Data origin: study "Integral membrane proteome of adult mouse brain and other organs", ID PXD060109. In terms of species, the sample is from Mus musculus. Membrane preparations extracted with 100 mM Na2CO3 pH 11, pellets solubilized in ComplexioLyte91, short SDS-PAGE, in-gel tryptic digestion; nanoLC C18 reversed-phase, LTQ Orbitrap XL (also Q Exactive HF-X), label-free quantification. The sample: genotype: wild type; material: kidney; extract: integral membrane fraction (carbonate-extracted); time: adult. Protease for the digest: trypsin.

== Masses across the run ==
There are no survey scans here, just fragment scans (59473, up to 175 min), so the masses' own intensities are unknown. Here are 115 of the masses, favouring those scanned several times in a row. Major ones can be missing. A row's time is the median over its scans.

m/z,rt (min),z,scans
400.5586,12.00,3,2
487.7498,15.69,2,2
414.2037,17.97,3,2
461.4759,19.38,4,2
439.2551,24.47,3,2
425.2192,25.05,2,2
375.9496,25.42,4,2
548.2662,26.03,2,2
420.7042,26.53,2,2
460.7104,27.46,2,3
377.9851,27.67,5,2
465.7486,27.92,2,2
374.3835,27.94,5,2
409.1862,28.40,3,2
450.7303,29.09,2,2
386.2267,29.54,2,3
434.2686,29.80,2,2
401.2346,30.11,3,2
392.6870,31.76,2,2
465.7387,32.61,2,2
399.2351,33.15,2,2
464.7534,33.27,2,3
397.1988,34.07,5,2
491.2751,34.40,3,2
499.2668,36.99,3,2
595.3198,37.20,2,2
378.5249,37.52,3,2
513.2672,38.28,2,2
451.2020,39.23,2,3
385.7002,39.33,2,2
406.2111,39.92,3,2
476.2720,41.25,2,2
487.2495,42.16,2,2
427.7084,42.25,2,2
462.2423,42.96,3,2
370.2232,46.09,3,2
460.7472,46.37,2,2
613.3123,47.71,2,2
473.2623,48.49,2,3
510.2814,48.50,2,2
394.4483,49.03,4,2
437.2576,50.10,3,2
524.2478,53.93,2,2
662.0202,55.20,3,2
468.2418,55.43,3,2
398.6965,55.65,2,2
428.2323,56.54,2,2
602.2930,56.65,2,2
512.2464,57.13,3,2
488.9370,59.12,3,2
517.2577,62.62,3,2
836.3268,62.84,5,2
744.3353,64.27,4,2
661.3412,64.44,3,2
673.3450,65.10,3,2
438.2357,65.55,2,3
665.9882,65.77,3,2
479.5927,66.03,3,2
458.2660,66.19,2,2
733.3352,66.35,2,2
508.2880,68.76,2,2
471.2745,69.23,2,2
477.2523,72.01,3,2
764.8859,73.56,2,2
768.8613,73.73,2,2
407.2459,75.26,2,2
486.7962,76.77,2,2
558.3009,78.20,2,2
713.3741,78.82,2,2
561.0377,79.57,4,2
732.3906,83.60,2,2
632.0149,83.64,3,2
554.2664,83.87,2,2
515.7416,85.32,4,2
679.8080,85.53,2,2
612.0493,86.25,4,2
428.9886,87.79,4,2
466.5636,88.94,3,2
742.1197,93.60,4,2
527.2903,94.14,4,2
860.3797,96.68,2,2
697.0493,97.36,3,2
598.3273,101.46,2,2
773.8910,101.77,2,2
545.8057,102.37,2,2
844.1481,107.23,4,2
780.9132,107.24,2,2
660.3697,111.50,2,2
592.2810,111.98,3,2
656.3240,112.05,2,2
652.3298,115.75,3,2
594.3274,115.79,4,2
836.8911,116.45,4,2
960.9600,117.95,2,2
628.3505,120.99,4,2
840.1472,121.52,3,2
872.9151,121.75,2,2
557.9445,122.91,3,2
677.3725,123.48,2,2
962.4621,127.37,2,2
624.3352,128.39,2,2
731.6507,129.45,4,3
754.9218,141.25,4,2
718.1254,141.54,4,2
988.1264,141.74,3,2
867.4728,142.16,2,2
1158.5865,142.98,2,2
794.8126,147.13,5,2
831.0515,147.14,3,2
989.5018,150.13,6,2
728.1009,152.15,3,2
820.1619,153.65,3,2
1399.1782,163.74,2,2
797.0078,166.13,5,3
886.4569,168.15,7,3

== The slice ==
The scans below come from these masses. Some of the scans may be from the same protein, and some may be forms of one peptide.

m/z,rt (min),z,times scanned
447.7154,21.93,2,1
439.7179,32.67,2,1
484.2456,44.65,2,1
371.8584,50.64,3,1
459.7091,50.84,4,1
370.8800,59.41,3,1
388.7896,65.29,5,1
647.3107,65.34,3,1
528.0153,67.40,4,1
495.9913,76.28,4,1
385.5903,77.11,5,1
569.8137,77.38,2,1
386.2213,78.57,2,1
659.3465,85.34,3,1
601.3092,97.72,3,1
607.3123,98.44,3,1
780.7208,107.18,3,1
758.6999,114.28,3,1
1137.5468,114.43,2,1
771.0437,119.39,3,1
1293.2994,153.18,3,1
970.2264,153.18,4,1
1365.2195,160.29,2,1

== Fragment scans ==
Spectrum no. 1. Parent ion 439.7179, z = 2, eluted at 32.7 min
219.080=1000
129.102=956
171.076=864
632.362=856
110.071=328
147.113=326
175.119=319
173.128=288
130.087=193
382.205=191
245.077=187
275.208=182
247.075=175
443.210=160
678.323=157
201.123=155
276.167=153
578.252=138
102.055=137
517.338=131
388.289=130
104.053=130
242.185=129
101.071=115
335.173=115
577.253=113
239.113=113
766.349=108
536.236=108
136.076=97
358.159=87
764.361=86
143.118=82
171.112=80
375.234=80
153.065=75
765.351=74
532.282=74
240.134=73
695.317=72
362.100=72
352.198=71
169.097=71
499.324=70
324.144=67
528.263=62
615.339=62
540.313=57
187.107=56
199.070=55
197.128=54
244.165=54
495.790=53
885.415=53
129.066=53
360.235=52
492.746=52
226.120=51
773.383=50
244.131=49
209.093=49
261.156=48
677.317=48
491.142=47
Top hit: DMDELKK [0.99]
From: Sodium/potassium-transporting ATPase subunit alpha-1 (Atp1a1, Q8VDN2)
Peak annotations:
219.080=1000 = a2
129.102=956 = y1-H2O
171.076=864 = ?
632.362=856 = y5
110.071=328 = ?
147.113=326 = y1
175.119=319 = ?
173.128=288 = ?
130.087=193 = y1-NH3
382.205=191 = y6 2+
245.077=187 = ?
275.208=182 = y2
247.075=175 = b2
443.210=160 = ?
678.323=157 = ?
201.123=155 = ?
276.167=153 = ?
578.252=138 = ?
102.055=137 = immonium E
517.338=131 = y4
388.289=130 = y3
104.053=130 = immonium M
242.185=129 = ?
101.071=115 = ?
335.173=115 = ?
577.253=113 = ?
239.113=113 = ?
766.349=108 = ?
536.236=108 = ?
136.076=97 = ?
358.159=87 = int(DEL)
764.361=86 = ?
143.118=82 = ?
171.112=80 = ?
375.234=80 = ?
153.065=75 = ?
765.351=74 = ?
532.282=74 = ?
240.134=73 = ?
695.317=72 = ?
362.100=72 = b3
352.198=71 = ?
169.097=71 = ?
499.324=70 = y4-H2O
324.144=67 = ?
528.263=62 = ?
615.339=62 = y5-NH3
540.313=57 = ?
187.107=56 = ?
199.070=55 = ?
197.128=54 = ?
244.165=54 = ?
495.790=53 = ?
885.415=53 = ?
129.066=53 = ?
360.235=52 = ?
492.746=52 = ?
226.120=51 = ?
773.383=50 = ?
244.131=49 = ?
209.093=49 = ?
261.156=48 = ?
677.317=48 = ?
491.142=47 = b4

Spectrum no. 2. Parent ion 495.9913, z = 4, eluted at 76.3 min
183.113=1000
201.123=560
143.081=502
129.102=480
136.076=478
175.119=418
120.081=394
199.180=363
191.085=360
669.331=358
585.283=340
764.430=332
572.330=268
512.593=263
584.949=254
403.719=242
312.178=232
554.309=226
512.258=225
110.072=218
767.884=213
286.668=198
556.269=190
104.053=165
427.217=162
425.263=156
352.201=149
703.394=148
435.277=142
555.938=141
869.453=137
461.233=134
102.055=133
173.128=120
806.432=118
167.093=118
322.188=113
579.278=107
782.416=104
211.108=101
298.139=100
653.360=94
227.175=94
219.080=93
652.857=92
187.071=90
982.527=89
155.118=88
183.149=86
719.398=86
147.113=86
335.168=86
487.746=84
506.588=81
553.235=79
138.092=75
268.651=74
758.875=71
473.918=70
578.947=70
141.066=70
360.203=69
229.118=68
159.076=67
Top hit: EVSMDDH[+57.0215]KLSLDELHR [0.40]; else EVSMDDHK[+57.0215]LSLDELHR [0.30]
From: Sodium/potassium-transporting ATPase subunit alpha-1 (Atp1a1, Q8VDN2), if the peptide is right
Peak annotations (first sequence):
183.113=1000 = ?
201.123=560 = a2
143.081=502 = ?
129.102=480 = ?
136.076=478 = ?
175.119=418 = y1
120.081=394 = ?
199.180=363 = ?
191.085=360 = ?
669.331=358 = y5
585.283=340 = y14 3+ isotope
764.430=332 = ?
572.330=268 = ?
512.593=263 = y12 3+ isotope
584.949=254 = y14 3+
403.719=242 = ?
312.178=232 = y2
554.309=226 = y4
512.258=225 = y12 3+
110.072=218 = immonium H
767.884=213 = y12 2+
286.668=198 = ?
556.269=190 = y13 3+ isotope
104.053=165 = immonium M
427.217=162 = ?
425.263=156 = y3
352.201=149 = ?
703.394=148 = ?
435.277=142 = ?
555.938=141 = y13 3+
869.453=137 = y7
461.233=134 = ?
102.055=133 = a1
173.128=120 = ?
806.432=118 = ?
167.093=118 = ?
322.188=113 = ?
579.278=107 = ?
782.416=104 = y6
211.108=101 = b2-H2O
298.139=100 = b3-H2O
653.360=94 = y10 2+ isotope
227.175=94 = ?
219.080=93 = ?
652.857=92 = y10 2+
187.071=90 = ?
982.527=89 = y8
155.118=88 = ?
183.149=86 = ?
719.398=86 = ?
147.113=86 = ?
335.168=86 = y5 2+
487.746=84 = ?
506.588=81 = ?
553.235=79 = int(DDH[+57.0215]K)
138.092=75 = ?
268.651=74 = y4-H2O 2+
758.875=71 = y12-H2O 2+
473.918=70 = y11 3+
578.947=70 = ?
141.066=70 = ?
360.203=69 = ?
229.118=68 = b2
159.076=67 = ?

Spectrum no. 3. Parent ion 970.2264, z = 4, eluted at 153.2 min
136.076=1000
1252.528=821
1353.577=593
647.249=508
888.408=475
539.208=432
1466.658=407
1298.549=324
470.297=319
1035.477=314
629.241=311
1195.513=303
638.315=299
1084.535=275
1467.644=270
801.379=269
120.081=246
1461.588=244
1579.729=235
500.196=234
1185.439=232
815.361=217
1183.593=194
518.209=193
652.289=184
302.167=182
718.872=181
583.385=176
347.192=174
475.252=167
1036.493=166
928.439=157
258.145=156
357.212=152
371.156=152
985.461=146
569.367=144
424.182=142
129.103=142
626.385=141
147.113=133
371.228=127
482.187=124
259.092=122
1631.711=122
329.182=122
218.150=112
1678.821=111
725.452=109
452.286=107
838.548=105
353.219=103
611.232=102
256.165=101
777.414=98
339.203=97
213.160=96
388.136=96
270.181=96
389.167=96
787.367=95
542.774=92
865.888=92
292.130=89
Top hit: SATEEEPPNDDLYLGVVLSAVVIITGC[+57.0215]FSYYQEAK [0.99]
From: Sodium/potassium-transporting ATPase subunit alpha-1 (Atp1a1, Q8VDN2)
Peak annotations:
136.076=1000 = immonium Y
1252.528=821 = y10
1353.577=593 = y11
647.249=508 = b6
888.408=475 = y7
539.208=432 = int(PPNDD)
1466.658=407 = y12
1298.549=324 = b12
470.297=319 = ?
1035.477=314 = y8
629.241=311 = b6-H2O
1195.513=303 = y9
638.315=299 = y5
1084.535=275 = ?
1467.644=270 = ?
801.379=269 = y6
120.081=246 = immonium F
1461.588=244 = b13
1579.729=235 = y13
500.196=234 = b5-H2O
1185.439=232 = b11
815.361=217 = ?
1183.593=194 = ?
518.209=193 = b5
652.289=184 = int(PPNDDL)
302.167=182 = ?
718.872=181 = ?
583.385=176 = ?
347.192=174 = y3
475.252=167 = y4
1036.493=166 = ?
928.439=157 = ?
258.145=156 = int(SAV)
357.212=152 = int(SAVV)
371.156=152 = b4-H2O
985.461=146 = ?
569.367=144 = ?
424.182=142 = int(PPND)
129.103=142 = y1-H2O
626.385=141 = ?
147.113=133 = y1
371.228=127 = int(VLSA)
482.187=124 = ?
259.092=122 = int(EE)
1631.711=122 = b15
329.182=122 = y3-H2O
218.150=112 = y2
1678.821=111 = y14
725.452=109 = ?
452.286=107 = ?
838.548=105 = ?
353.219=103 = ?
611.232=102 = ?
256.165=101 = int(GVV)
777.414=98 = ?
339.203=97 = ?
213.160=96 = int(VL)
388.136=96 = int(EEE)
270.181=96 = int(LGV)
389.167=96 = b4
787.367=95 = ?
542.774=92 = ?
865.888=92 = ?
292.130=89 = int(YQ)

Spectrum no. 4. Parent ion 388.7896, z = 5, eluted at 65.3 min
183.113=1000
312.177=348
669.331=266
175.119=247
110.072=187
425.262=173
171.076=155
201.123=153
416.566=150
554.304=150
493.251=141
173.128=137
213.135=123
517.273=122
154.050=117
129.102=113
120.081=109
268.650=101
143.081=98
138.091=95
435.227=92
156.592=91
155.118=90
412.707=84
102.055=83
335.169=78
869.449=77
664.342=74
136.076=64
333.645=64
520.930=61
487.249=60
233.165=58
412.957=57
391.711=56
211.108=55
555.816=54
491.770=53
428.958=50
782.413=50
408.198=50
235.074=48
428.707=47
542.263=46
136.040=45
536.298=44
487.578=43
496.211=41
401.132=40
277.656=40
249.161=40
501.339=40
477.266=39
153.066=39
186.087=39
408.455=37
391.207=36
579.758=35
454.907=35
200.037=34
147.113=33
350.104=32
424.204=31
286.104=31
Top hit: EVSM[+15.9949]DDHKLSLDELHR [0.99]
From: Sodium/potassium-transporting ATPase subunit alpha-1 (Atp1a1, Q8VDN2)
Peak annotations:
183.113=1000 = ?
312.177=348 = y2
669.331=266 = y5
175.119=247 = y1
110.072=187 = immonium H
425.262=173 = y3
171.076=155 = ?
201.123=153 = a2
416.566=150 = y10 3+
554.304=150 = y4
493.251=141 = y12 3+
173.128=137 = ?
213.135=123 = y3 2+
517.273=122 = ?
154.050=117 = ?
129.102=113 = ?
120.081=109 = ?
268.650=101 = y4-H2O 2+
143.081=98 = ?
138.091=95 = ?
435.227=92 = y7 2+
156.592=91 = y2 2+
155.118=90 = ?
412.707=84 = ?
102.055=83 = a1
335.169=78 = y5 2+
869.449=77 = y7
664.342=74 = ?
136.076=64 = ?
333.645=64 = ?
520.930=61 = ?
487.249=60 = ?
233.165=58 = ?
412.957=57 = ?
391.711=56 = y6 2+
211.108=55 = b2-H2O
555.816=54 = y9 2+
491.770=53 = y8 2+
428.958=50 = ?
782.413=50 = y6
408.198=50 = ?
235.074=48 = int(SM[+15.9949])
428.707=47 = ?
542.263=46 = y13 3+
136.040=45 = ?
536.298=44 = y4-H2O
487.578=43 = ?
496.211=41 = int(DDHK)
401.132=40 = ?
277.656=40 = y4 2+
249.161=40 = ?
501.339=40 = ?
477.266=39 = ?
153.066=39 = ?
186.087=39 = ?
408.455=37 = ?
391.207=36 = ?
579.758=35 = b10 2+
454.907=35 = y11 3+
200.037=34 = ?
147.113=33 = ?
350.104=32 = int(SM[+15.9949]D)
424.204=31 = ?
286.104=31 = ?

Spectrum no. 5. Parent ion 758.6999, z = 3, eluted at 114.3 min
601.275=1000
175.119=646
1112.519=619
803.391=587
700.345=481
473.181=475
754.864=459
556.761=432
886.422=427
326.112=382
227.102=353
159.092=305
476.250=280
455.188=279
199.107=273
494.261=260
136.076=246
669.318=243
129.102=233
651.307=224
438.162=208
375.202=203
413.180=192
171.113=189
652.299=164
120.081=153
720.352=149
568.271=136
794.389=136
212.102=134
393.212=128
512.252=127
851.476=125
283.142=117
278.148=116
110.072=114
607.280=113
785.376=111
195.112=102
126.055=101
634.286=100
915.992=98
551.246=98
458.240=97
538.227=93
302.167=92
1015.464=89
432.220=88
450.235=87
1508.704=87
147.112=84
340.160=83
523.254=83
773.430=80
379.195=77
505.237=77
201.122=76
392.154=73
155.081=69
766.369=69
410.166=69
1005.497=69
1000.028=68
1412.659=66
Top hit: DGPNALTPPPTTPEWVKFC[+47.9847]R [0.90]
From: Sodium/potassium-transporting ATPase subunit alpha-1 (Atp1a1, Q8VDN2) (or a close relative)
Peak annotations:
601.275=1000 = y4
175.119=646 = y1
1112.519=619 = y8
803.391=587 = y13 2+
700.345=481 = y5
473.181=475 = y3
754.864=459 = y12 2+
556.761=432 = y8 2+
886.422=427 = y6
326.112=382 = y2
227.102=353 = int(PE)
159.092=305 = immonium W
476.250=280 = ?
455.188=279 = b5
199.107=273 = int(TP)
494.261=260 = int(PPPTT)
136.076=246 = ?
669.318=243 = b7
129.102=233 = ?
651.307=224 = b7-H2O
438.162=208 = b5-NH3
375.202=203 = ?
413.180=192 = int(PEW)
171.113=189 = int(TP-CO)
652.299=164 = b7-NH3
120.081=153 = immonium F
720.352=149 = y19 3+
568.271=136 = b6
794.389=136 = y13-H2O 2+
212.102=134 = int(PN)
393.212=128 = int(TPPP)
512.252=127 = int(PEWV)
851.476=125 = ?
283.142=117 = int(PNA)
278.148=116 = ?
110.072=114 = ?
607.280=113 = y9 2+
785.376=111 = ?
195.112=102 = int(PP)
126.055=101 = ?
634.286=100 = ?
915.992=98 = ?
551.246=98 = b6-NH3
458.240=97 = ?
538.227=93 = ?
302.167=92 = ?
1015.464=89 = y7
432.220=88 = ?
450.235=87 = ?
1508.704=87 = y12
147.112=84 = ?
340.160=83 = int(GPNA)
523.254=83 = ?
773.430=80 = ?
379.195=77 = ?
505.237=77 = ?
201.122=76 = ?
392.154=73 = ?
155.081=69 = int(GP)
766.369=69 = b8
410.166=69 = ?
1005.497=69 = ?
1000.028=68 = ?
1412.659=66 = ?

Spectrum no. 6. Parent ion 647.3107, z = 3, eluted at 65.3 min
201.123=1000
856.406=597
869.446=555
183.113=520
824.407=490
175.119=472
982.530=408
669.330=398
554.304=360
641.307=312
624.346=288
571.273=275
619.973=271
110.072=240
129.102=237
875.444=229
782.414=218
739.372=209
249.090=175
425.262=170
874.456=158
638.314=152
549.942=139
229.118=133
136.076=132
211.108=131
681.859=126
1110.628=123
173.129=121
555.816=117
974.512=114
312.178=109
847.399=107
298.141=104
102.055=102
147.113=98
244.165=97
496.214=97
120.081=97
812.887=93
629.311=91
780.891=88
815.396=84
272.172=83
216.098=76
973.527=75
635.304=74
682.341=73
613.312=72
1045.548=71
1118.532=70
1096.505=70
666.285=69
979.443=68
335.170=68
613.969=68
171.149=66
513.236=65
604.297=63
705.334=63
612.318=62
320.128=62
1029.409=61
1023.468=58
Same neutral mass as scan 4, in a different charge state and at about the same time. Recurring here: that scan's y2, y3, y4, y5, y5 2+, y6, y7 and y9 2+.
Top hit: EVSM[+15.9949]DDHKLSLDELHR [0.99]
From: Sodium/potassium-transporting ATPase subunit alpha-1 (Atp1a1, Q8VDN2)
Peak annotations:
201.123=1000 = a2
856.406=597 = y14 2+
869.446=555 = y7
183.113=520 = ?
824.407=490 = y14-CH4SO 2+
175.119=472 = y1
982.530=408 = y8
669.330=398 = y5
554.304=360 = y4
641.307=312 = parent-H2O 3+
624.346=288 = y10 2+
571.273=275 = y14 3+
619.973=271 = ?
110.072=240 = immonium H
129.102=237 = ?
875.444=229 = ?
782.414=218 = y6
739.372=209 = y12 2+
249.090=175 = ?
425.262=170 = y3
874.456=158 = ?
638.314=152 = ?
549.942=139 = ?
229.118=133 = b2
136.076=132 = ?
211.108=131 = b2-H2O
681.859=126 = y11 2+
1110.628=123 = y9
173.129=121 = ?
555.816=117 = y9 2+
974.512=114 = ?
312.178=109 = y2
847.399=107 = y14-H2O 2+
298.141=104 = b3-H2O
102.055=102 = a1
147.113=98 = ?
244.165=97 = ?
496.214=97 = int(DDHK)
120.081=97 = ?
812.887=93 = y13 2+
629.311=91 = ?
780.891=88 = y13-CH4SO 2+
815.396=84 = ?
272.172=83 = ?
216.098=76 = ?
973.527=75 = ?
635.304=74 = ?
682.341=73 = ?
613.312=72 = ?
1045.548=71 = ?
1118.532=70 = ?
1096.505=70 = ?
666.285=69 = ?
979.443=68 = ?
335.170=68 = y5 2+
613.969=68 = ?
171.149=66 = ?
513.236=65 = ?
604.297=63 = y15 3+
705.334=63 = ?
612.318=62 = ?
320.128=62 = ?
1029.409=61 = ?
1023.468=58 = ?

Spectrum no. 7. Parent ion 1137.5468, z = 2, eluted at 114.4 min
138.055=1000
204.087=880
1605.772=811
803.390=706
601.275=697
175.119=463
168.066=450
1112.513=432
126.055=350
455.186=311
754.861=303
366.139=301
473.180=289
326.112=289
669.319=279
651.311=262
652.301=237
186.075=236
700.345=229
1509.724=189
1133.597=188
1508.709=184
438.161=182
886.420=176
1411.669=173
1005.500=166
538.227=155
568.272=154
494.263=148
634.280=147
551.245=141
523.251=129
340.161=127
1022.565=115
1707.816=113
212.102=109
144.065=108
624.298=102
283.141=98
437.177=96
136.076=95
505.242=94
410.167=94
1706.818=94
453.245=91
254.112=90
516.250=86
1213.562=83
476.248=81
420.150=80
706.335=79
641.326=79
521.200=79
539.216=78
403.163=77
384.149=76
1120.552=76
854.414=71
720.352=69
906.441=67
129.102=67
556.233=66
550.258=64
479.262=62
Same neutral mass as scan 5, at another charge and at about the same time. Recurring here: scan 5's y3, y4, y5, y6, y8, y12, y12 2+ and y13 2+.
Top hit: DGPNALTPPPTTPEWVKFC[+47.9847]R [0.90]
From: Sodium/potassium-transporting ATPase subunit alpha-1 (Atp1a1, Q8VDN2) (or a close relative)
Peak annotations:
138.055=1000 = ?
204.087=880 = ?
1605.772=811 = y13
803.390=706 = y13 2+
601.275=697 = y4
175.119=463 = y1
168.066=450 = ?
1112.513=432 = y8
126.055=350 = ?
455.186=311 = b5
754.861=303 = y12 2+
366.139=301 = b4-H2O
473.180=289 = y3
326.112=289 = y2
669.319=279 = b7
651.311=262 = b7-H2O
652.301=237 = ?
186.075=236 = ?
700.345=229 = y5
1509.724=189 = y12 isotope
1133.597=188 = ?
1508.709=184 = y12
438.161=182 = b5-NH3
886.420=176 = y6
1411.669=173 = y11
1005.500=166 = ?
538.227=155 = ?
568.272=154 = b6
494.263=148 = int(PPPTT)
634.280=147 = ?
551.245=141 = b6-NH3
523.251=129 = ?
340.161=127 = int(GPNA)
1022.565=115 = ?
1707.816=113 = y14 isotope
212.102=109 = int(PN)
144.065=108 = ?
624.298=102 = ?
283.141=98 = int(PNA)
437.177=96 = b5-H2O
136.076=95 = ?
505.242=94 = ?
410.167=94 = ?
1706.818=94 = y14
453.245=91 = ?
254.112=90 = ?
516.250=86 = ?
1213.562=83 = y9
476.248=81 = ?
420.150=80 = ?
706.335=79 = y11 2+
641.326=79 = a7
521.200=79 = ?
539.216=78 = ?
403.163=77 = ?
384.149=76 = b4
1120.552=76 = ?
854.414=71 = ?
720.352=69 = ?
906.441=67 = ?
129.102=67 = ?
556.233=66 = ?
550.258=64 = b6-H2O
479.262=62 = ?

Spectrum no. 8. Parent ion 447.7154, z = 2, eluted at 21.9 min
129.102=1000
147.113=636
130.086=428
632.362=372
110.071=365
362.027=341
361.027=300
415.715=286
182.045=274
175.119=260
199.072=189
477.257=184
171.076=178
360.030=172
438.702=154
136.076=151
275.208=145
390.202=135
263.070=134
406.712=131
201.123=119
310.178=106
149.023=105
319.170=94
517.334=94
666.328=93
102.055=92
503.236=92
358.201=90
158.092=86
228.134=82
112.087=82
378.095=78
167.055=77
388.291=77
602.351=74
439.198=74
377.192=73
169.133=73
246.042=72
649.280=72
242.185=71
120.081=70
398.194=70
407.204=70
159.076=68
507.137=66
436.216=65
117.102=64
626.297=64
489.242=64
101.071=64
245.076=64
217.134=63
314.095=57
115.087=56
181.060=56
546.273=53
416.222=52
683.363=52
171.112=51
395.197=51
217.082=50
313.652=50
Compared with scan 1, this peptide measures about 16.00 Da heavier. The peaks in common include that scan's y1, y2, y3, y4 and y5. Shifted by that mass, divided by the ion's charge: that scan's b2 to 263.070, b3 to 378.095, b4 to 507.137, y6 2+ to 390.202.
Top hit: DM[+15.9949]DELKK [0.99]
From: Sodium/potassium-transporting ATPase subunit alpha-1 (Atp1a1, Q8VDN2)
Peak annotations:
129.102=1000 = y1-H2O
147.113=636 = y1
130.086=428 = y1-NH3
632.362=372 = y5
110.071=365 = ?
362.027=341 = ?
361.027=300 = ?
415.715=286 = parent-CH4SO 2+
182.045=274 = ?
175.119=260 = ?
199.072=189 = b2-CH4SO
477.257=184 = ?
171.076=178 = ?
360.030=172 = ?
438.702=154 = ?
136.076=151 = ?
275.208=145 = y2
390.202=135 = y6 2+
263.070=134 = b2
406.712=131 = ?
201.123=119 = ?
310.178=106 = ?
149.023=105 = ?
319.170=94 = ?
517.334=94 = y4
666.328=93 = ?
102.055=92 = immonium E
503.236=92 = ?
358.201=90 = y6-CH4SO 2+
158.092=86 = ?
228.134=82 = ?
112.087=82 = ?
378.095=78 = b3
167.055=77 = ?
388.291=77 = y3
602.351=74 = ?
439.198=74 = parent-NH3 2+
377.192=73 = ?
169.133=73 = ?
246.042=72 = ?
649.280=72 = ?
242.185=71 = ?
120.081=70 = ?
398.194=70 = ?
407.204=70 = ?
159.076=68 = ?
507.137=66 = b4
436.216=65 = ?
117.102=64 = ?
626.297=64 = ?
489.242=64 = ?
101.071=64 = ?
245.076=64 = ?
217.134=63 = ?
314.095=57 = ?
115.087=56 = ?
181.060=56 = ?
546.273=53 = ?
416.222=52 = ?
683.363=52 = ?
171.112=51 = ?
395.197=51 = ?
217.082=50 = ?
313.652=50 = ?

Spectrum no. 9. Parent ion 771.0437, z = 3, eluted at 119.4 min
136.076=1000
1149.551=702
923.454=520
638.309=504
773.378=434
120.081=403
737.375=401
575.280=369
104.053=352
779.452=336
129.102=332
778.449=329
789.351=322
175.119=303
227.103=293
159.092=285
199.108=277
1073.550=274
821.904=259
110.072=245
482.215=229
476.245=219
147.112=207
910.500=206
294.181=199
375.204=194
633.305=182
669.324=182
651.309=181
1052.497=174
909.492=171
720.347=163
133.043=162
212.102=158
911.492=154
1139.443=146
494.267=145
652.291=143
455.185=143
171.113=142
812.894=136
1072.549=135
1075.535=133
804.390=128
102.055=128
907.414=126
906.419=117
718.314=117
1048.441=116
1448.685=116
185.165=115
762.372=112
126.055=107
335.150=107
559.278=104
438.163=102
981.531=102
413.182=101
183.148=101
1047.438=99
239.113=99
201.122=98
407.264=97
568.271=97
Compared with scan 7, the neutral mass is about 37.03 Da heavier. The peaks in common include that scan's b5, b6, b7 and y1. Shifted by that mass: that scan's y4 to 638.309, y5 to 737.375, y6 to 923.454, y8 to 1149.551, y11 to 1448.685.
Top hit: DGPNALTPPPTTPEWVK[+27.9949]FC[+57.0215]R [0.90]
From: Sodium/potassium-transporting ATPase subunit alpha-1 (Atp1a1, Q8VDN2) (or a close relative)
Peak annotations:
136.076=1000 = ?
1149.551=702 = y8
923.454=520 = y6
638.309=504 = y4
773.378=434 = y12 2+
120.081=403 = immonium F
737.375=401 = y5
575.280=369 = y8 2+
104.053=352 = ?
779.452=336 = ?
129.102=332 = ?
778.449=329 = ?
789.351=322 = ?
175.119=303 = y1
227.103=293 = int(PE)
159.092=285 = immonium W
199.108=277 = int(TP)
1073.550=274 = ?
821.904=259 = y13 2+
110.072=245 = ?
482.215=229 = y3
476.245=219 = ?
147.112=207 = ?
910.500=206 = ?
294.181=199 = ?
375.204=194 = ?
633.305=182 = ?
669.324=182 = b7
651.309=181 = b7-H2O
1052.497=174 = y7
909.492=171 = ?
720.347=163 = y5-NH3
133.043=162 = immonium C(cam)
212.102=158 = int(PN)
911.492=154 = ?
1139.443=146 = ?
494.267=145 = ?
652.291=143 = b7-NH3
455.185=143 = b5
171.113=142 = int(TP-CO)
812.894=136 = y13-H2O 2+
1072.549=135 = ?
1075.535=133 = ?
804.390=128 = ?
102.055=128 = immonium E
907.414=126 = ?
906.419=117 = y6-NH3
718.314=117 = ?
1048.441=116 = ?
1448.685=116 = y11
185.165=115 = ?
762.372=112 = ?
126.055=107 = ?
335.150=107 = y2
559.278=104 = ?
438.163=102 = b5-NH3
981.531=102 = ?
413.182=101 = int(PEW)
183.148=101 = ?
1047.438=99 = ?
239.113=99 = ?
201.122=98 = ?
407.264=97 = ?
568.271=97 = b6

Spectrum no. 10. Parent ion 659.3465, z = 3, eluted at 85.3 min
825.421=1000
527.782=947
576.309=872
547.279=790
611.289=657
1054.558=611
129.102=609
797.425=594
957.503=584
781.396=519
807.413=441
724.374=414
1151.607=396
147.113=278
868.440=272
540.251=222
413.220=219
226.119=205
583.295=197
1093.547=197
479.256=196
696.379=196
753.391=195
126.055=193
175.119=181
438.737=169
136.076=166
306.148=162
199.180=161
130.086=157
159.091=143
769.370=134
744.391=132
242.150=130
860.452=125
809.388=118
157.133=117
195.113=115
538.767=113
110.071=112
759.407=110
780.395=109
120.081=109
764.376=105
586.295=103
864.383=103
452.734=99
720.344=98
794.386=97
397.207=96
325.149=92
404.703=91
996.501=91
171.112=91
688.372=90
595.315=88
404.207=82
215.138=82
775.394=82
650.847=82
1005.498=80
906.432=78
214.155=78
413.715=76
Top hit: RDGPNALTPPPTTPEWVK [0.99]
From: Sodium/potassium-transporting ATPase subunit alpha-1 (Atp1a1, Q8VDN2) (or a close relative)
Peak annotations:
825.421=1000 = b8
527.782=947 = y9 2+
576.309=872 = y10 2+
547.279=790 = ?
611.289=657 = b6
1054.558=611 = y9
129.102=609 = y1-H2O
797.425=594 = a8
957.503=584 = y8
781.396=519 = ?
807.413=441 = b8-H2O
724.374=414 = b7
1151.607=396 = y10
147.113=278 = y1
868.440=272 = ?
540.251=222 = b5
413.220=219 = ?
226.119=205 = ?
583.295=197 = a6
1093.547=197 = ?
479.256=196 = y8 2+
696.379=196 = a7
753.391=195 = ?
126.055=193 = ?
175.119=181 = ?
438.737=169 = ?
136.076=166 = ?
306.148=162 = b6 2+
199.180=161 = ?
130.086=157 = y1-NH3
159.091=143 = immonium W
769.370=134 = ?
744.391=132 = ?
242.150=130 = ?
860.452=125 = y7
809.388=118 = ?
157.133=117 = ?
195.113=115 = int(PP)
538.767=113 = ?
110.071=112 = ?
759.407=110 = y6
780.395=109 = ?
120.081=109 = ?
764.376=105 = b15-NH3 2+
586.295=103 = ?
864.383=103 = ?
452.734=99 = b9-H2O 2+
720.344=98 = ?
794.386=97 = ?
397.207=96 = int(PPTT)
325.149=92 = ?
404.703=91 = b8-NH3 2+
996.501=91 = ?
171.112=91 = ?
688.372=90 = ?
595.315=88 = ?
404.207=82 = b8-H2O 2+
215.138=82 = int(LT)
775.394=82 = ?
650.847=82 = ?
1005.498=80 = ?
906.432=78 = ?
214.155=78 = ?
413.715=76 = ?

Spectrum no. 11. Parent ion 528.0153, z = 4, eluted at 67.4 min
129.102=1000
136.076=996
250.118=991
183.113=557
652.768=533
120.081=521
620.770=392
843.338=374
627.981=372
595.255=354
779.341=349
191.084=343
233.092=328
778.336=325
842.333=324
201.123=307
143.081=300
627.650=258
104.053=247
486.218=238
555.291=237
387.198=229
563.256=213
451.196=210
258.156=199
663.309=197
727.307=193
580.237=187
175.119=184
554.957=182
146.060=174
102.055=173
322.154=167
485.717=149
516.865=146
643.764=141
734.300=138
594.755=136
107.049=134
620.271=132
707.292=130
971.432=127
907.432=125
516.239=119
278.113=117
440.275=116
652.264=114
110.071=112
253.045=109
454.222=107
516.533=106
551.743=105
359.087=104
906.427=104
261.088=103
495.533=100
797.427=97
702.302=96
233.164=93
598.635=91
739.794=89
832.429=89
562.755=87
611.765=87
Top hit: none found

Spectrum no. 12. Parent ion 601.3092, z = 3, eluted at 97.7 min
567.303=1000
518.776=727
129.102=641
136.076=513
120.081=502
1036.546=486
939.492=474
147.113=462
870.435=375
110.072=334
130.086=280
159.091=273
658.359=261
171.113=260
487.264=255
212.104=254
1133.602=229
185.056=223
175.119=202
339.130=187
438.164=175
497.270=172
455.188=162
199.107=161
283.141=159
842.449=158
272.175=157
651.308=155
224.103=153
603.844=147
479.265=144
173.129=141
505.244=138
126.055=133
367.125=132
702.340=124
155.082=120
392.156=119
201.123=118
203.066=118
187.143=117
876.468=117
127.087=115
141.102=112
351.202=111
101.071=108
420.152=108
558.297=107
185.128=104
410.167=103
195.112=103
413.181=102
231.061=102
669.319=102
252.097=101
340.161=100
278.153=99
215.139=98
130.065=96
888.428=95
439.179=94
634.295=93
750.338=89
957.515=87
Top hit: unassigned

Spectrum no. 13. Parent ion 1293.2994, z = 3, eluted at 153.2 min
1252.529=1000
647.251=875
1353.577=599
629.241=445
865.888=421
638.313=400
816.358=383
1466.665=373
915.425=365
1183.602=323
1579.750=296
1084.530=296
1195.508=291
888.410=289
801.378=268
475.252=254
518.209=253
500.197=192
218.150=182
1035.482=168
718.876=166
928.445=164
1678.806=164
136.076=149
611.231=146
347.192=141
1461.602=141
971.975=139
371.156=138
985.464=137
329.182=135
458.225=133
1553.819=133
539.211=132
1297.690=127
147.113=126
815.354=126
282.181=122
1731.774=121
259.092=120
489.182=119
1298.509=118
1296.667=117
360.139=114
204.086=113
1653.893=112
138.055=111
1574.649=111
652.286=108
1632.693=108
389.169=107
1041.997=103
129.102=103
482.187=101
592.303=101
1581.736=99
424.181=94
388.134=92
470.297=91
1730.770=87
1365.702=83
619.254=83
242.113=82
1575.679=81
Same neutral mass as scan 3, in a different charge state and at about the same time. Shared peaks include scan 3's y7, y8, y9, y10, y11, y12, y13 and y14.
Top hit: SATEEEPPNDDLYLGVVLSAVVIITGC[+57.0215]FSYYQEAK [0.99]
From: Sodium/potassium-transporting ATPase subunit alpha-1 (Atp1a1, Q8VDN2)
Peak annotations:
1252.529=1000 = y10
647.251=875 = b6
1353.577=599 = y11
629.241=445 = b6-H2O
865.888=421 = ?
638.313=400 = y5
816.358=383 = ?
1466.665=373 = y12
915.425=365 = ?
1183.602=323 = ?
1579.750=296 = y13
1084.530=296 = ?
1195.508=291 = y9
888.410=289 = y7
801.378=268 = y6
475.252=254 = y4
518.209=253 = b5
500.197=192 = b5-H2O
218.150=182 = y2
1035.482=168 = y8
718.876=166 = ?
928.445=164 = ?
1678.806=164 = y14
136.076=149 = immonium Y
611.231=146 = ?
347.192=141 = y3
1461.602=141 = b13
971.975=139 = ?
371.156=138 = b4-H2O
985.464=137 = ?
329.182=135 = y3-H2O
458.225=133 = y4-NH3
1553.819=133 = ?
539.211=132 = int(PPNDD)
1297.690=127 = ?
147.113=126 = y1
815.354=126 = ?
282.181=122 = ?
1731.774=121 = b16 isotope
259.092=120 = int(EE)
489.182=119 = int(TEEE)
1298.509=118 = ?
1296.667=117 = ?
360.139=114 = int(TEE)
204.086=113 = ?
1653.893=112 = ?
138.055=111 = ?
1574.649=111 = ?
652.286=108 = ?
1632.693=108 = ?
389.169=107 = b4
1041.997=103 = ?
129.102=103 = y1-H2O
482.187=101 = ?
592.303=101 = ?
1581.736=99 = ?
424.181=94 = int(PPND)
388.134=92 = int(EEE)
470.297=91 = ?
1730.770=87 = b16
1365.702=83 = ?
619.254=83 = a6
242.113=82 = b3-H2O
1575.679=81 = ?

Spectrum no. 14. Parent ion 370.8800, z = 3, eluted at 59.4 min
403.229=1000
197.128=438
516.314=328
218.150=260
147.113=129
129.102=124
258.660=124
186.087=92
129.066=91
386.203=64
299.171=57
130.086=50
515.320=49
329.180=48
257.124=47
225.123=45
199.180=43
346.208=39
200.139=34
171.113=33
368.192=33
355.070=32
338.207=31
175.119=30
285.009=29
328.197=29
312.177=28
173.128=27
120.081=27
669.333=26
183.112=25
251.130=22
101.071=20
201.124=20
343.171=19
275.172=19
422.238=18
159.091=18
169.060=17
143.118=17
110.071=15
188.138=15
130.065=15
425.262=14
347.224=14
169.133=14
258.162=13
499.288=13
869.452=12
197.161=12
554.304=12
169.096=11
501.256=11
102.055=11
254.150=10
Against scan 6, the neutral mass is about 829.29 Da lighter. The peaks in common include scan 6's y1, y2, y3, y4, y5 and y7.
Top hit: KLSLDELHR [0.85]
From: Sodium/potassium-transporting ATPase subunit alpha-1 (Atp1a1, Q8VDN2)
Peak annotations:
403.229=1000 = ?
197.128=438 = ?
516.314=328 = ?
218.150=260 = ?
147.113=129 = ?
129.102=124 = ?
258.660=124 = ?
186.087=92 = ?
129.066=91 = ?
386.203=64 = ?
299.171=57 = ?
130.086=50 = ?
515.320=49 = ?
329.180=48 = ?
257.124=47 = ?
225.123=45 = ?
199.180=43 = ?
346.208=39 = ?
200.139=34 = ?
171.113=33 = ?
368.192=33 = ?
355.070=32 = ?
338.207=31 = ?
175.119=30 = y1
285.009=29 = ?
328.197=29 = ?
312.177=28 = y2
173.128=27 = ?
120.081=27 = ?
669.333=26 = y5
183.112=25 = ?
251.130=22 = ?
101.071=20 = ?
201.124=20 = ?
343.171=19 = ?
275.172=19 = ?
422.238=18 = ?
159.091=18 = ?
169.060=17 = ?
143.118=17 = ?
110.071=15 = immonium H
188.138=15 = ?
130.065=15 = ?
425.262=14 = y3
347.224=14 = ?
169.133=14 = ?
258.162=13 = ?
499.288=13 = ?
869.452=12 = y7
197.161=12 = ?
554.304=12 = y4
169.096=11 = ?
501.256=11 = ?
102.055=11 = immonium E
254.150=10 = ?

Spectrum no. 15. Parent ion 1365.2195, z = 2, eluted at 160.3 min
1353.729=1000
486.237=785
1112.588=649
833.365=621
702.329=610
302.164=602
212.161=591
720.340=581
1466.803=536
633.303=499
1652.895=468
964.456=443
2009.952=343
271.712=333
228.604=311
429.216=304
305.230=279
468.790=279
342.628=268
Top hit: [-17.0265]-QLFGGFSMLLWIGAILC[+57.0215]FLAYGIR [0.90]
From: Sodium/potassium-transporting ATPase subunit alpha-1 (Atp1a1, Q8VDN2)
Peak annotations:
1353.729=1000 = y12
486.237=785 = b5
1112.588=649 = y9
833.365=621 = b8-H2O
702.329=610 = b7-H2O
302.164=602 = ?
212.161=591 = ?
720.340=581 = b7
1466.803=536 = y13
633.303=499 = b6
1652.895=468 = y14
964.456=443 = b9
2009.952=343 = ?
271.712=333 = ?
228.604=311 = ?
429.216=304 = b4
305.230=279 = ?
468.790=279 = ?
342.628=268 = ?

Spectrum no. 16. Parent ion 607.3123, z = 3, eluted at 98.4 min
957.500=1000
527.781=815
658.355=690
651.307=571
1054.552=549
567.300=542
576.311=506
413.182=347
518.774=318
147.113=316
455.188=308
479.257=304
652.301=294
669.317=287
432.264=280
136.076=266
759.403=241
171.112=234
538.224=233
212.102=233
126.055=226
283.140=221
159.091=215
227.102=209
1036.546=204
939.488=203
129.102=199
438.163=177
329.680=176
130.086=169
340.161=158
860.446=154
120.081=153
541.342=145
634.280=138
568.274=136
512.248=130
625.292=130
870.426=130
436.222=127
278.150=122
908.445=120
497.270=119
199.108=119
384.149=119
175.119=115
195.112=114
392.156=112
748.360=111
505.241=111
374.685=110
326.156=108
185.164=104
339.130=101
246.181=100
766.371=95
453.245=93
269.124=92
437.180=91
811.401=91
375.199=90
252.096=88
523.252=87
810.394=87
Against scan 10, this peptide measures about 156.10 Da lighter. Recurring here: that scan's y1, y6, y7, y8, y8 2+, y9, y9 2+ and y10 2+. Moved by the same mass: that scan's b5 to 384.149 (b4 here), b6 to 455.188 (b5 here), b7 to 568.274 (b6 here), b8 to 669.317 (b7 here).
Top hit: DGPNALTPPPTTPEWVK [0.99]
From: Sodium/potassium-transporting ATPase subunit alpha-1 (Atp1a1, Q8VDN2) (or a close relative)
Peak annotations:
957.500=1000 = y8
527.781=815 = y9 2+
658.355=690 = y5
651.307=571 = b7-H2O
1054.552=549 = y9
567.300=542 = y10-H2O 2+
576.311=506 = y10 2+
413.182=347 = int(PEW)
518.774=318 = y9-H2O 2+
147.113=316 = y1
455.188=308 = b5
479.257=304 = y8 2+
652.301=294 = b7-NH3
669.317=287 = b7
432.264=280 = y3
136.076=266 = ?
759.403=241 = y6
171.112=234 = int(TP-CO)
538.224=233 = ?
212.102=233 = int(PN)
126.055=226 = ?
283.140=221 = int(PNA)
159.091=215 = immonium W
227.102=209 = int(PE)
1036.546=204 = y9-H2O
939.488=203 = y8-H2O
129.102=199 = y1-H2O
438.163=177 = b5-NH3
329.680=176 = y5 2+
130.086=169 = y1-NH3
340.161=158 = int(GPNA)
860.446=154 = y7
120.081=153 = ?
541.342=145 = ?
634.280=138 = ?
568.274=136 = b6
512.248=130 = int(PEWV)
625.292=130 = ?
870.426=130 = ?
436.222=127 = ?
278.150=122 = ?
908.445=120 = ?
497.270=119 = int(PNALT)
199.108=119 = int(TP)
384.149=119 = b4
175.119=115 = ?
195.112=114 = int(PP)
392.156=112 = ?
748.360=111 = b8-H2O
505.241=111 = ?
374.685=110 = ?
326.156=108 = ?
185.164=104 = ?
339.130=101 = ?
246.181=100 = y2
766.371=95 = b8
453.245=93 = ?
269.124=92 = int(GPN)
437.180=91 = b5-H2O
811.401=91 = ?
375.199=90 = ?
252.096=88 = b3-H2O
523.252=87 = ?
810.394=87 = ?

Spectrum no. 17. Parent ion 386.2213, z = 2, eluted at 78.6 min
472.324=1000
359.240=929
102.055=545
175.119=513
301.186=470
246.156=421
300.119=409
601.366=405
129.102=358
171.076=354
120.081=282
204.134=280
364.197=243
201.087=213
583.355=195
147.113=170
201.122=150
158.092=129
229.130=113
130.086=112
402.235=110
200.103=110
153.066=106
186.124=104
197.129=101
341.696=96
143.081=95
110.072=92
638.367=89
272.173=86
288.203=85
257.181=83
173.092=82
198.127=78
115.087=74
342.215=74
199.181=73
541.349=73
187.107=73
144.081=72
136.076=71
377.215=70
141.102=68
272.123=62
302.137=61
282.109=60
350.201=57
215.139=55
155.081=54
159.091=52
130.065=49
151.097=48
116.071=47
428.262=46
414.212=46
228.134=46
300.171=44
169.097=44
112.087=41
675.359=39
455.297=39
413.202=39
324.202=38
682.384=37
Top hit: [+27.9949]-AAEILAR [0.45]; else [+27.9949]-AAELLAR [0.45]
From: Sodium/potassium-transporting ATPase subunit alpha-1 (Atp1a1, Q8VDN2) (or a close relative)
Peak annotations (first sequence):
472.324=1000 = y4
359.240=929 = y3
102.055=545 = immonium E
175.119=513 = y1
301.186=470 = y5 2+
246.156=421 = y2
300.119=409 = b3
601.366=405 = y5
129.102=358 = ?
171.076=354 = b2
120.081=282 = ?
204.134=280 = ?
364.197=243 = ?
201.087=213 = int(AE)
583.355=195 = y5-H2O
147.113=170 = ?
201.122=150 = ?
158.092=129 = y1-NH3
229.130=113 = y2-NH3
130.086=112 = ?
402.235=110 = ?
200.103=110 = ?
153.066=106 = b2-H2O
186.124=104 = ?
197.129=101 = ?
341.696=96 = ?
143.081=95 = a2
110.072=92 = ?
638.367=89 = ?
272.173=86 = ?
288.203=85 = ?
257.181=83 = ?
173.092=82 = int(AE-CO)
198.127=78 = ?
115.087=74 = ?
342.215=74 = y3-NH3
199.181=73 = ?
541.349=73 = ?
187.107=73 = ?
144.081=72 = ?
136.076=71 = ?
377.215=70 = parent-H2O 2+
141.102=68 = ?
272.123=62 = a3
302.137=61 = ?
282.109=60 = b3-H2O
350.201=57 = ?
215.139=55 = ?
155.081=54 = ?
159.091=52 = ?
130.065=49 = ?
151.097=48 = ?
116.071=47 = ?
428.262=46 = ?
414.212=46 = ?
228.134=46 = ?
300.171=44 = ?
169.097=44 = ?
112.087=41 = immonium R-NH3
675.359=39 = ?
455.297=39 = y4-NH3
413.202=39 = b4
324.202=38 = ?
682.384=37 = ?

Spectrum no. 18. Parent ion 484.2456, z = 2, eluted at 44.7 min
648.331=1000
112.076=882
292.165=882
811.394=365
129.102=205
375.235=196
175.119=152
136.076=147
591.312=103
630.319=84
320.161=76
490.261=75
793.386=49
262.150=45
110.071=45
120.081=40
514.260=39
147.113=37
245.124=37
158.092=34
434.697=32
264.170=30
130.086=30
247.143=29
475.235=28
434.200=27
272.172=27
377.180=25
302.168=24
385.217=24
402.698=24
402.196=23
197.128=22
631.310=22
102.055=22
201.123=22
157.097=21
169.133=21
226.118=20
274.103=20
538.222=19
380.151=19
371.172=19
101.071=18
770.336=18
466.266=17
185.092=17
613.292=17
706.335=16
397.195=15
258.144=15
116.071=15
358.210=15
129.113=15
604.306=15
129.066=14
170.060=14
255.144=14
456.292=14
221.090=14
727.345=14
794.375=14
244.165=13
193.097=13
Top hit: [+27.9949]-KYGTDLSR [0.75]; else K[+27.9949]YGTDLSR [0.10]
From: Sodium/potassium-transporting ATPase subunit alpha-1 (Atp1a1, Q8VDN2)
Peak annotations (first sequence):
648.331=1000 = y6
112.076=882 = ?
292.165=882 = a2
811.394=365 = y7
129.102=205 = a1
375.235=196 = y3
175.119=152 = y1
136.076=147 = immonium Y
591.312=103 = y5
630.319=84 = y6-H2O
320.161=76 = b2
490.261=75 = y4
793.386=49 = b7
262.150=45 = y2
110.071=45 = ?
120.081=40 = ?
514.260=39 = ?
147.113=37 = ?
245.124=37 = y2-NH3
158.092=34 = y1-NH3
434.697=32 = ?
264.170=30 = ?
130.086=30 = ?
247.143=29 = ?
475.235=28 = parent-H2O 2+
434.200=27 = ?
272.172=27 = ?
377.180=25 = b3
302.168=24 = ?
385.217=24 = ?
402.698=24 = ?
402.196=23 = ?
197.128=22 = ?
631.310=22 = y6-NH3
102.055=22 = ?
201.123=22 = int(LS)
157.097=21 = b1
169.133=21 = ?
226.118=20 = ?
274.103=20 = int(GTD)
538.222=19 = ?
380.151=19 = ?
371.172=19 = ?
101.071=18 = ?
770.336=18 = ?
466.266=17 = ?
185.092=17 = ?
613.292=17 = ?
706.335=16 = b6
397.195=15 = b7 2+
258.144=15 = ?
116.071=15 = ?
358.210=15 = y3-NH3
129.113=15 = immonium R
604.306=15 = ?
129.066=14 = ?
170.060=14 = ?
255.144=14 = ?
456.292=14 = ?
221.090=14 = int(YG)
727.345=14 = ?
794.375=14 = y7-NH3
244.165=13 = ?
193.097=13 = int(YG-CO)

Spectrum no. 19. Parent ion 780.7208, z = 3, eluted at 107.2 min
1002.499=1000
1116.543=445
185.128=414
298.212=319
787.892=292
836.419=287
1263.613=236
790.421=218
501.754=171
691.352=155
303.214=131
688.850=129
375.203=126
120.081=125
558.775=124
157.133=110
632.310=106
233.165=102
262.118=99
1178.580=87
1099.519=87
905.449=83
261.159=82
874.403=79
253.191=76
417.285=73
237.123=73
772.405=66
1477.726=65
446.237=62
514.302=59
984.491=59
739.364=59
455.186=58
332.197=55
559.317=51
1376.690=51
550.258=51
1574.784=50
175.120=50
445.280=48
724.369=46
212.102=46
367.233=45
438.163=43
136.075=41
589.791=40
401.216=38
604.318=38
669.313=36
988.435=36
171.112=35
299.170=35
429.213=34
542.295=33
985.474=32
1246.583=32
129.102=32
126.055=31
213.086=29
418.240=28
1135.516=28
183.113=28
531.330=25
Top hit: DGPNALTPPPTTPEWVK[+57.0215]FC[+57.0215]R [0.30]; else DGPNALTPPPTTPE[+57.0215]WVKFC[+57.0215]R [0.05]
From: Sodium/potassium-transporting ATPase subunit alpha-1 (Atp1a1, Q8VDN2) (or a close relative), if the peptide is right
Peak annotations (first sequence):
1002.499=1000 = ?
1116.543=445 = ?
185.128=414 = ?
298.212=319 = ?
787.892=292 = y12 2+
836.419=287 = y13 2+
1263.613=236 = ?
790.421=218 = ?
501.754=171 = ?
691.352=155 = ?
303.214=131 = ?
688.850=129 = ?
375.203=126 = ?
120.081=125 = immonium F
558.775=124 = ?
157.133=110 = ?
632.310=106 = ?
233.165=102 = ?
262.118=99 = ?
1178.580=87 = y8
1099.519=87 = ?
905.449=83 = ?
261.159=82 = ?
874.403=79 = ?
253.191=76 = ?
417.285=73 = ?
237.123=73 = ?
772.405=66 = ?
1477.726=65 = y11
446.237=62 = ?
514.302=59 = ?
984.491=59 = ?
739.364=59 = y11 2+
455.186=58 = b5
332.197=55 = ?
559.317=51 = ?
1376.690=51 = ?
550.258=51 = b6-H2O
1574.784=50 = y12
175.120=50 = y1
445.280=48 = ?
724.369=46 = ?
212.102=46 = ?
367.233=45 = ?
438.163=43 = b5-NH3
136.075=41 = ?
589.791=40 = y8 2+
401.216=38 = ?
604.318=38 = ?
669.313=36 = b7
988.435=36 = ?
171.112=35 = ?
299.170=35 = ?
429.213=34 = ?
542.295=33 = ?
985.474=32 = ?
1246.583=32 = ?
129.102=32 = ?
126.055=31 = ?
213.086=29 = ?
418.240=28 = ?
1135.516=28 = ?
183.113=28 = ?
531.330=25 = ?

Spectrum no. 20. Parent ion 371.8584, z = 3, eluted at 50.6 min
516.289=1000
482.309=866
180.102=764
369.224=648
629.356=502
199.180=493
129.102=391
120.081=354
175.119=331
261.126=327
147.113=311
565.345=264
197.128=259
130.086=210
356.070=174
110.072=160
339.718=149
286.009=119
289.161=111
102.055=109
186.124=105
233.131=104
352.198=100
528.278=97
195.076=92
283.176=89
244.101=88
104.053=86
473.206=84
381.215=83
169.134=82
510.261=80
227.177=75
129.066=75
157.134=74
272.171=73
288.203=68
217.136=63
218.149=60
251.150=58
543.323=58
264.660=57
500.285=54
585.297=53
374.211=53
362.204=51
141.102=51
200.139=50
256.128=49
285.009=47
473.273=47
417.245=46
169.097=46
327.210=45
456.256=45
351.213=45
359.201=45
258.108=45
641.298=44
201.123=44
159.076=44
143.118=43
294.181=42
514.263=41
Top hit: SSK[+57.0215]IMESFK [0.30]
From: Sodium/potassium-transporting ATPase subunit alpha-1 (Atp1a1, Q8VDN2) (or a close relative), if the peptide is right
Peak annotations:
516.289=1000 = ?
482.309=866 = ?
180.102=764 = ?
369.224=648 = ?
629.356=502 = ?
199.180=493 = ?
129.102=391 = y1-H2O
120.081=354 = immonium F
175.119=331 = ?
261.126=327 = ?
147.113=311 = y1
565.345=264 = ?
197.128=259 = ?
130.086=210 = y1-NH3
356.070=174 = ?
110.072=160 = ?
339.718=149 = ?
286.009=119 = ?
289.161=111 = ?
102.055=109 = immonium E
186.124=105 = ?
233.131=104 = ?
352.198=100 = ?
528.278=97 = ?
195.076=92 = ?
283.176=89 = ?
244.101=88 = ?
104.053=86 = immonium M
473.206=84 = ?
381.215=83 = y3
169.134=82 = ?
510.261=80 = y4
227.177=75 = ?
129.066=75 = ?
157.134=74 = ?
272.171=73 = ?
288.203=68 = ?
217.136=63 = ?
218.149=60 = ?
251.150=58 = ?
543.323=58 = ?
264.660=57 = ?
500.285=54 = ?
585.297=53 = ?
374.211=53 = ?
362.204=51 = ?
141.102=51 = ?
200.139=50 = ?
256.128=49 = ?
285.009=47 = ?
473.273=47 = b4
417.245=46 = ?
169.097=46 = ?
327.210=45 = ?
456.256=45 = ?
351.213=45 = ?
359.201=45 = ?
258.108=45 = ?
641.298=44 = y5
201.123=44 = ?
159.076=44 = ?
143.118=43 = ?
294.181=42 = y2
514.263=41 = ?

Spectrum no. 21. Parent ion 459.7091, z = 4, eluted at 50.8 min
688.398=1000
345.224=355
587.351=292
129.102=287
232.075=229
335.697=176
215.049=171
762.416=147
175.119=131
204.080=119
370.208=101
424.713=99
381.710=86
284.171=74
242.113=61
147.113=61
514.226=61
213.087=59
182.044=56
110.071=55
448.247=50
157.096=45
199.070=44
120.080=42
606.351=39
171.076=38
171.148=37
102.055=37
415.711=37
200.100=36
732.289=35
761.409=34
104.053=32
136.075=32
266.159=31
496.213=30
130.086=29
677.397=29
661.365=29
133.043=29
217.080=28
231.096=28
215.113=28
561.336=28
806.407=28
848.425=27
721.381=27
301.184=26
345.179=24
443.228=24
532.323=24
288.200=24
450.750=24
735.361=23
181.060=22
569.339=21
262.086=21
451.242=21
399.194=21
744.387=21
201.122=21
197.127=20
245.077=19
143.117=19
Top hit: DM[+15.9949]DELKKEVSMDDHK [0.75]; else DMDELKKEVSM[+15.9949]DDHK [0.10]
From: Sodium/potassium-transporting ATPase subunit alpha-1 (Atp1a1, Q8VDN2)
Peak annotations (first sequence):
688.398=1000 = ?
345.224=355 = ?
587.351=292 = ?
129.102=287 = y1-H2O
232.075=229 = ?
335.697=176 = ?
215.049=171 = ?
762.416=147 = ?
175.119=131 = ?
204.080=119 = ?
370.208=101 = ?
424.713=99 = ?
381.710=86 = ?
284.171=74 = y2
242.113=61 = ?
147.113=61 = y1
514.226=61 = y4
213.087=59 = ?
182.044=56 = ?
110.071=55 = immonium H
448.247=50 = ?
157.096=45 = ?
199.070=44 = b2-CH4SO
120.080=42 = ?
606.351=39 = ?
171.076=38 = ?
171.148=37 = ?
102.055=37 = immonium E
415.711=37 = ?
200.100=36 = y3 2+
732.289=35 = y6
761.409=34 = ?
104.053=32 = immonium M
136.075=32 = ?
266.159=31 = y2-H2O
496.213=30 = y4-H2O
130.086=29 = y1-NH3
677.397=29 = ?
661.365=29 = ?
133.043=29 = ?
217.080=28 = ?
231.096=28 = ?
215.113=28 = ?
561.336=28 = ?
806.407=28 = ?
848.425=27 = ?
721.381=27 = ?
301.184=26 = ?
345.179=24 = ?
443.228=24 = ?
532.323=24 = ?
288.200=24 = ?
450.750=24 = ?
735.361=23 = ?
181.060=22 = ?
569.339=21 = ?
262.086=21 = ?
451.242=21 = ?
399.194=21 = y3
744.387=21 = ?
201.122=21 = ?
197.127=20 = ?
245.077=19 = ?
143.117=19 = ?

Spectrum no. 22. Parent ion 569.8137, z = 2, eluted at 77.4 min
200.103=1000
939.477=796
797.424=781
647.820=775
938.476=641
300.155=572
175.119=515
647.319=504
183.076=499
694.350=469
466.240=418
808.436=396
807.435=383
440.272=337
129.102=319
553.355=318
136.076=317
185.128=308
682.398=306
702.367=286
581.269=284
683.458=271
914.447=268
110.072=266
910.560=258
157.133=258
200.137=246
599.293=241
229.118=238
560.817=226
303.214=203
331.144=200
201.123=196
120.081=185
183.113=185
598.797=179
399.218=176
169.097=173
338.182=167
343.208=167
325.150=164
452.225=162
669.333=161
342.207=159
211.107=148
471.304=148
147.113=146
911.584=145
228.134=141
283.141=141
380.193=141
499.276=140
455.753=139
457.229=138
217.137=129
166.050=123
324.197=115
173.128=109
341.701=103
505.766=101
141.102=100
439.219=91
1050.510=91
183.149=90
Top hit: [+27.9949]-LSLDELHRK [0.85]
From: Sodium/potassium-transporting ATPase subunit alpha-1 (Atp1a1, Q8VDN2)
Peak annotations:
200.103=1000 = ?
939.477=796 = ?
797.424=781 = y6
647.820=775 = ?
938.476=641 = ?
300.155=572 = ?
175.119=515 = ?
647.319=504 = ?
183.076=499 = ?
694.350=469 = ?
466.240=418 = ?
808.436=396 = ?
807.435=383 = ?
440.272=337 = y3
129.102=319 = y1-H2O
553.355=318 = y4
136.076=317 = ?
185.128=308 = ?
682.398=306 = y5
702.367=286 = ?
581.269=284 = ?
683.458=271 = ?
914.447=268 = ?
110.072=266 = immonium H
910.560=258 = ?
157.133=258 = ?
200.137=246 = ?
599.293=241 = ?
229.118=238 = b2
560.817=226 = parent-H2O 2+
303.214=203 = y2
331.144=200 = ?
201.123=196 = a2
120.081=185 = ?
183.113=185 = ?
598.797=179 = ?
399.218=176 = y6 2+
169.097=173 = ?
338.182=167 = ?
343.208=167 = ?
325.150=164 = ?
452.225=162 = ?
669.333=161 = ?
342.207=159 = b3
211.107=148 = b2-H2O
471.304=148 = ?
147.113=146 = y1
911.584=145 = ?
228.134=141 = ?
283.141=141 = ?
380.193=141 = int(ELH)
499.276=140 = y8 2+
455.753=139 = y7 2+
457.229=138 = b4
217.137=129 = ?
166.050=123 = ?
324.197=115 = b3-H2O
173.128=109 = ?
341.701=103 = y5 2+
505.766=101 = ?
141.102=100 = ?
439.219=91 = b4-H2O
1050.510=91 = ?
183.149=90 = ?

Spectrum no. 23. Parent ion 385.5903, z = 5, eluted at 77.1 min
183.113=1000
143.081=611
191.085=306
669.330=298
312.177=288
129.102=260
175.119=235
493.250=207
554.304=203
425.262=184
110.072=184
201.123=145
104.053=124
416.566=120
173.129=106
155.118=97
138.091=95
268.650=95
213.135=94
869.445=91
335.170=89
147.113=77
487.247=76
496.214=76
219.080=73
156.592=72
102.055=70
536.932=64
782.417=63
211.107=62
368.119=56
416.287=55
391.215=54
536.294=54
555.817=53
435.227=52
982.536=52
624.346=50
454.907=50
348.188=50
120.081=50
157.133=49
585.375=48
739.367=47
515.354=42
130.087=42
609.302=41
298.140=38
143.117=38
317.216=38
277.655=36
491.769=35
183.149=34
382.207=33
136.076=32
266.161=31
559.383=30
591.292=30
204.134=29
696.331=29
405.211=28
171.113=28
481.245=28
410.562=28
Relative to scan 6, the neutral mass is about 16.00 Da lighter. Recurring here: that scan's y5, y5 2+, y6, y7, y8, y9 2+, y10 2+ and y12 2+.
Top hit: EVSMDDHKLSLDELHR [0.99]
From: Sodium/potassium-transporting ATPase subunit alpha-1 (Atp1a1, Q8VDN2)
Peak annotations:
183.113=1000 = ?
143.081=611 = ?
191.085=306 = int(SM-CO)
669.330=298 = y5
312.177=288 = y2
129.102=260 = ?
175.119=235 = y1
493.250=207 = y12 3+
554.304=203 = y4
425.262=184 = y3
110.072=184 = immonium H
201.123=145 = a2
104.053=124 = immonium M
416.566=120 = y10 3+
173.129=106 = ?
155.118=97 = ?
138.091=95 = ?
268.650=95 = y4-H2O 2+
213.135=94 = y3 2+
869.445=91 = y7
335.170=89 = y5 2+
147.113=77 = ?
487.247=76 = ?
496.214=76 = int(DDHK)
219.080=73 = int(SM)
156.592=72 = y2 2+
102.055=70 = a1
536.932=64 = y13 3+
782.417=63 = y6
211.107=62 = b2-H2O
368.119=56 = int(DDH)
416.287=55 = ?
391.215=54 = ?
536.294=54 = y4-H2O
555.817=53 = y9 2+
435.227=52 = y7 2+
982.536=52 = y8
624.346=50 = y10 2+
454.907=50 = y11 3+
348.188=50 = ?
120.081=50 = ?
157.133=49 = ?
585.375=48 = ?
739.367=47 = y12 2+
515.354=42 = ?
130.087=42 = ?
609.302=41 = ?
298.140=38 = b3-H2O
143.117=38 = ?
317.216=38 = ?
277.655=36 = y4 2+
491.769=35 = y8 2+
183.149=34 = ?
382.207=33 = ?
136.076=32 = ?
266.161=31 = int(HK)
559.383=30 = ?
591.292=30 = ?
204.134=29 = ?
696.331=29 = ?
405.211=28 = ?
171.113=28 = ?
481.245=28 = ?
410.562=28 = ?

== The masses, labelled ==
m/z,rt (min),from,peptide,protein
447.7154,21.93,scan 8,DM[+15.9949]DELKK,Atp1a1
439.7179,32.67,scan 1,DMDELKK,Atp1a1
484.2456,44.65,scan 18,[+27.9949]-KYGTDLSR (site uncertain),Atp1a1
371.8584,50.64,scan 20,SSK[+57.0215]IMESFK (only a guess),"Atp1a1 (or a close relative), if the peptide is right"
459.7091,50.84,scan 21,DM[+15.9949]DELKKEVSMDDHK (site uncertain),Atp1a1
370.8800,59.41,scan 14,KLSLDELHR,Atp1a1
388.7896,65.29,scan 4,EVSM[+15.9949]DDHKLSLDELHR,Atp1a1
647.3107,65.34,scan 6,EVSM[+15.9949]DDHKLSLDELHR,Atp1a1
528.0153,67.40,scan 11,no label,-
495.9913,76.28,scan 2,EVSMDDH[+57.0215]KLSLDELHR (only a guess),"Atp1a1, if the peptide is right"
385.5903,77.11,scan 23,EVSMDDHKLSLDELHR,Atp1a1
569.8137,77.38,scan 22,[+27.9949]-LSLDELHRK,Atp1a1
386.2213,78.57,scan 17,[+27.9949]-AAEILAR (I or L uncertain),Atp1a1 (or a close relative)
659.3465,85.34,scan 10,RDGPNALTPPPTTPEWVK,Atp1a1 (or a close relative)
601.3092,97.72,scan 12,no label,-
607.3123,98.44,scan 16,DGPNALTPPPTTPEWVK,Atp1a1 (or a close relative)
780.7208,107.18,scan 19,DGPNALTPPPTTPEWVK[+57.0215]FC[+57.0215]R (only a guess),"Atp1a1 (or a close relative), if the peptide is right"
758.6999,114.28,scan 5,DGPNALTPPPTTPEWVKFC[+47.9847]R,Atp1a1 (or a close relative)
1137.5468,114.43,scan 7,DGPNALTPPPTTPEWVKFC[+47.9847]R,Atp1a1 (or a close relative)
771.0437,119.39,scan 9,DGPNALTPPPTTPEWVK[+27.9949]FC[+57.0215]R,Atp1a1 (or a close relative)
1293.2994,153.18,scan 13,SATEEEPPNDDLYLGVVLSAVVIITGC[+57.0215]FSYYQEAK,Atp1a1
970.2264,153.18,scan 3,SATEEEPPNDDLYLGVVLSAVVIITGC[+57.0215]FSYYQEAK,Atp1a1
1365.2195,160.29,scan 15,[-17.0265]-QLFGGFSMLLWIGAILC[+57.0215]FLAYGIR,Atp1a1

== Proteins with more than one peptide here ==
- Scans 1, 3, 4, 5, 6, 7, 8, 9, 10, 13, 14, 15, 16, 17, 18, 21, 22 and 23: 12 peptides of Sodium/potassium-transporting ATPase subunit alpha-1 (Atp1a1, Q8VDN2). These scans cover residues 31-61 and 68-153 of its 1023 residues. 4 of the peptides could also come from a close relative. Scans 2, 19 and 20 may belong here too.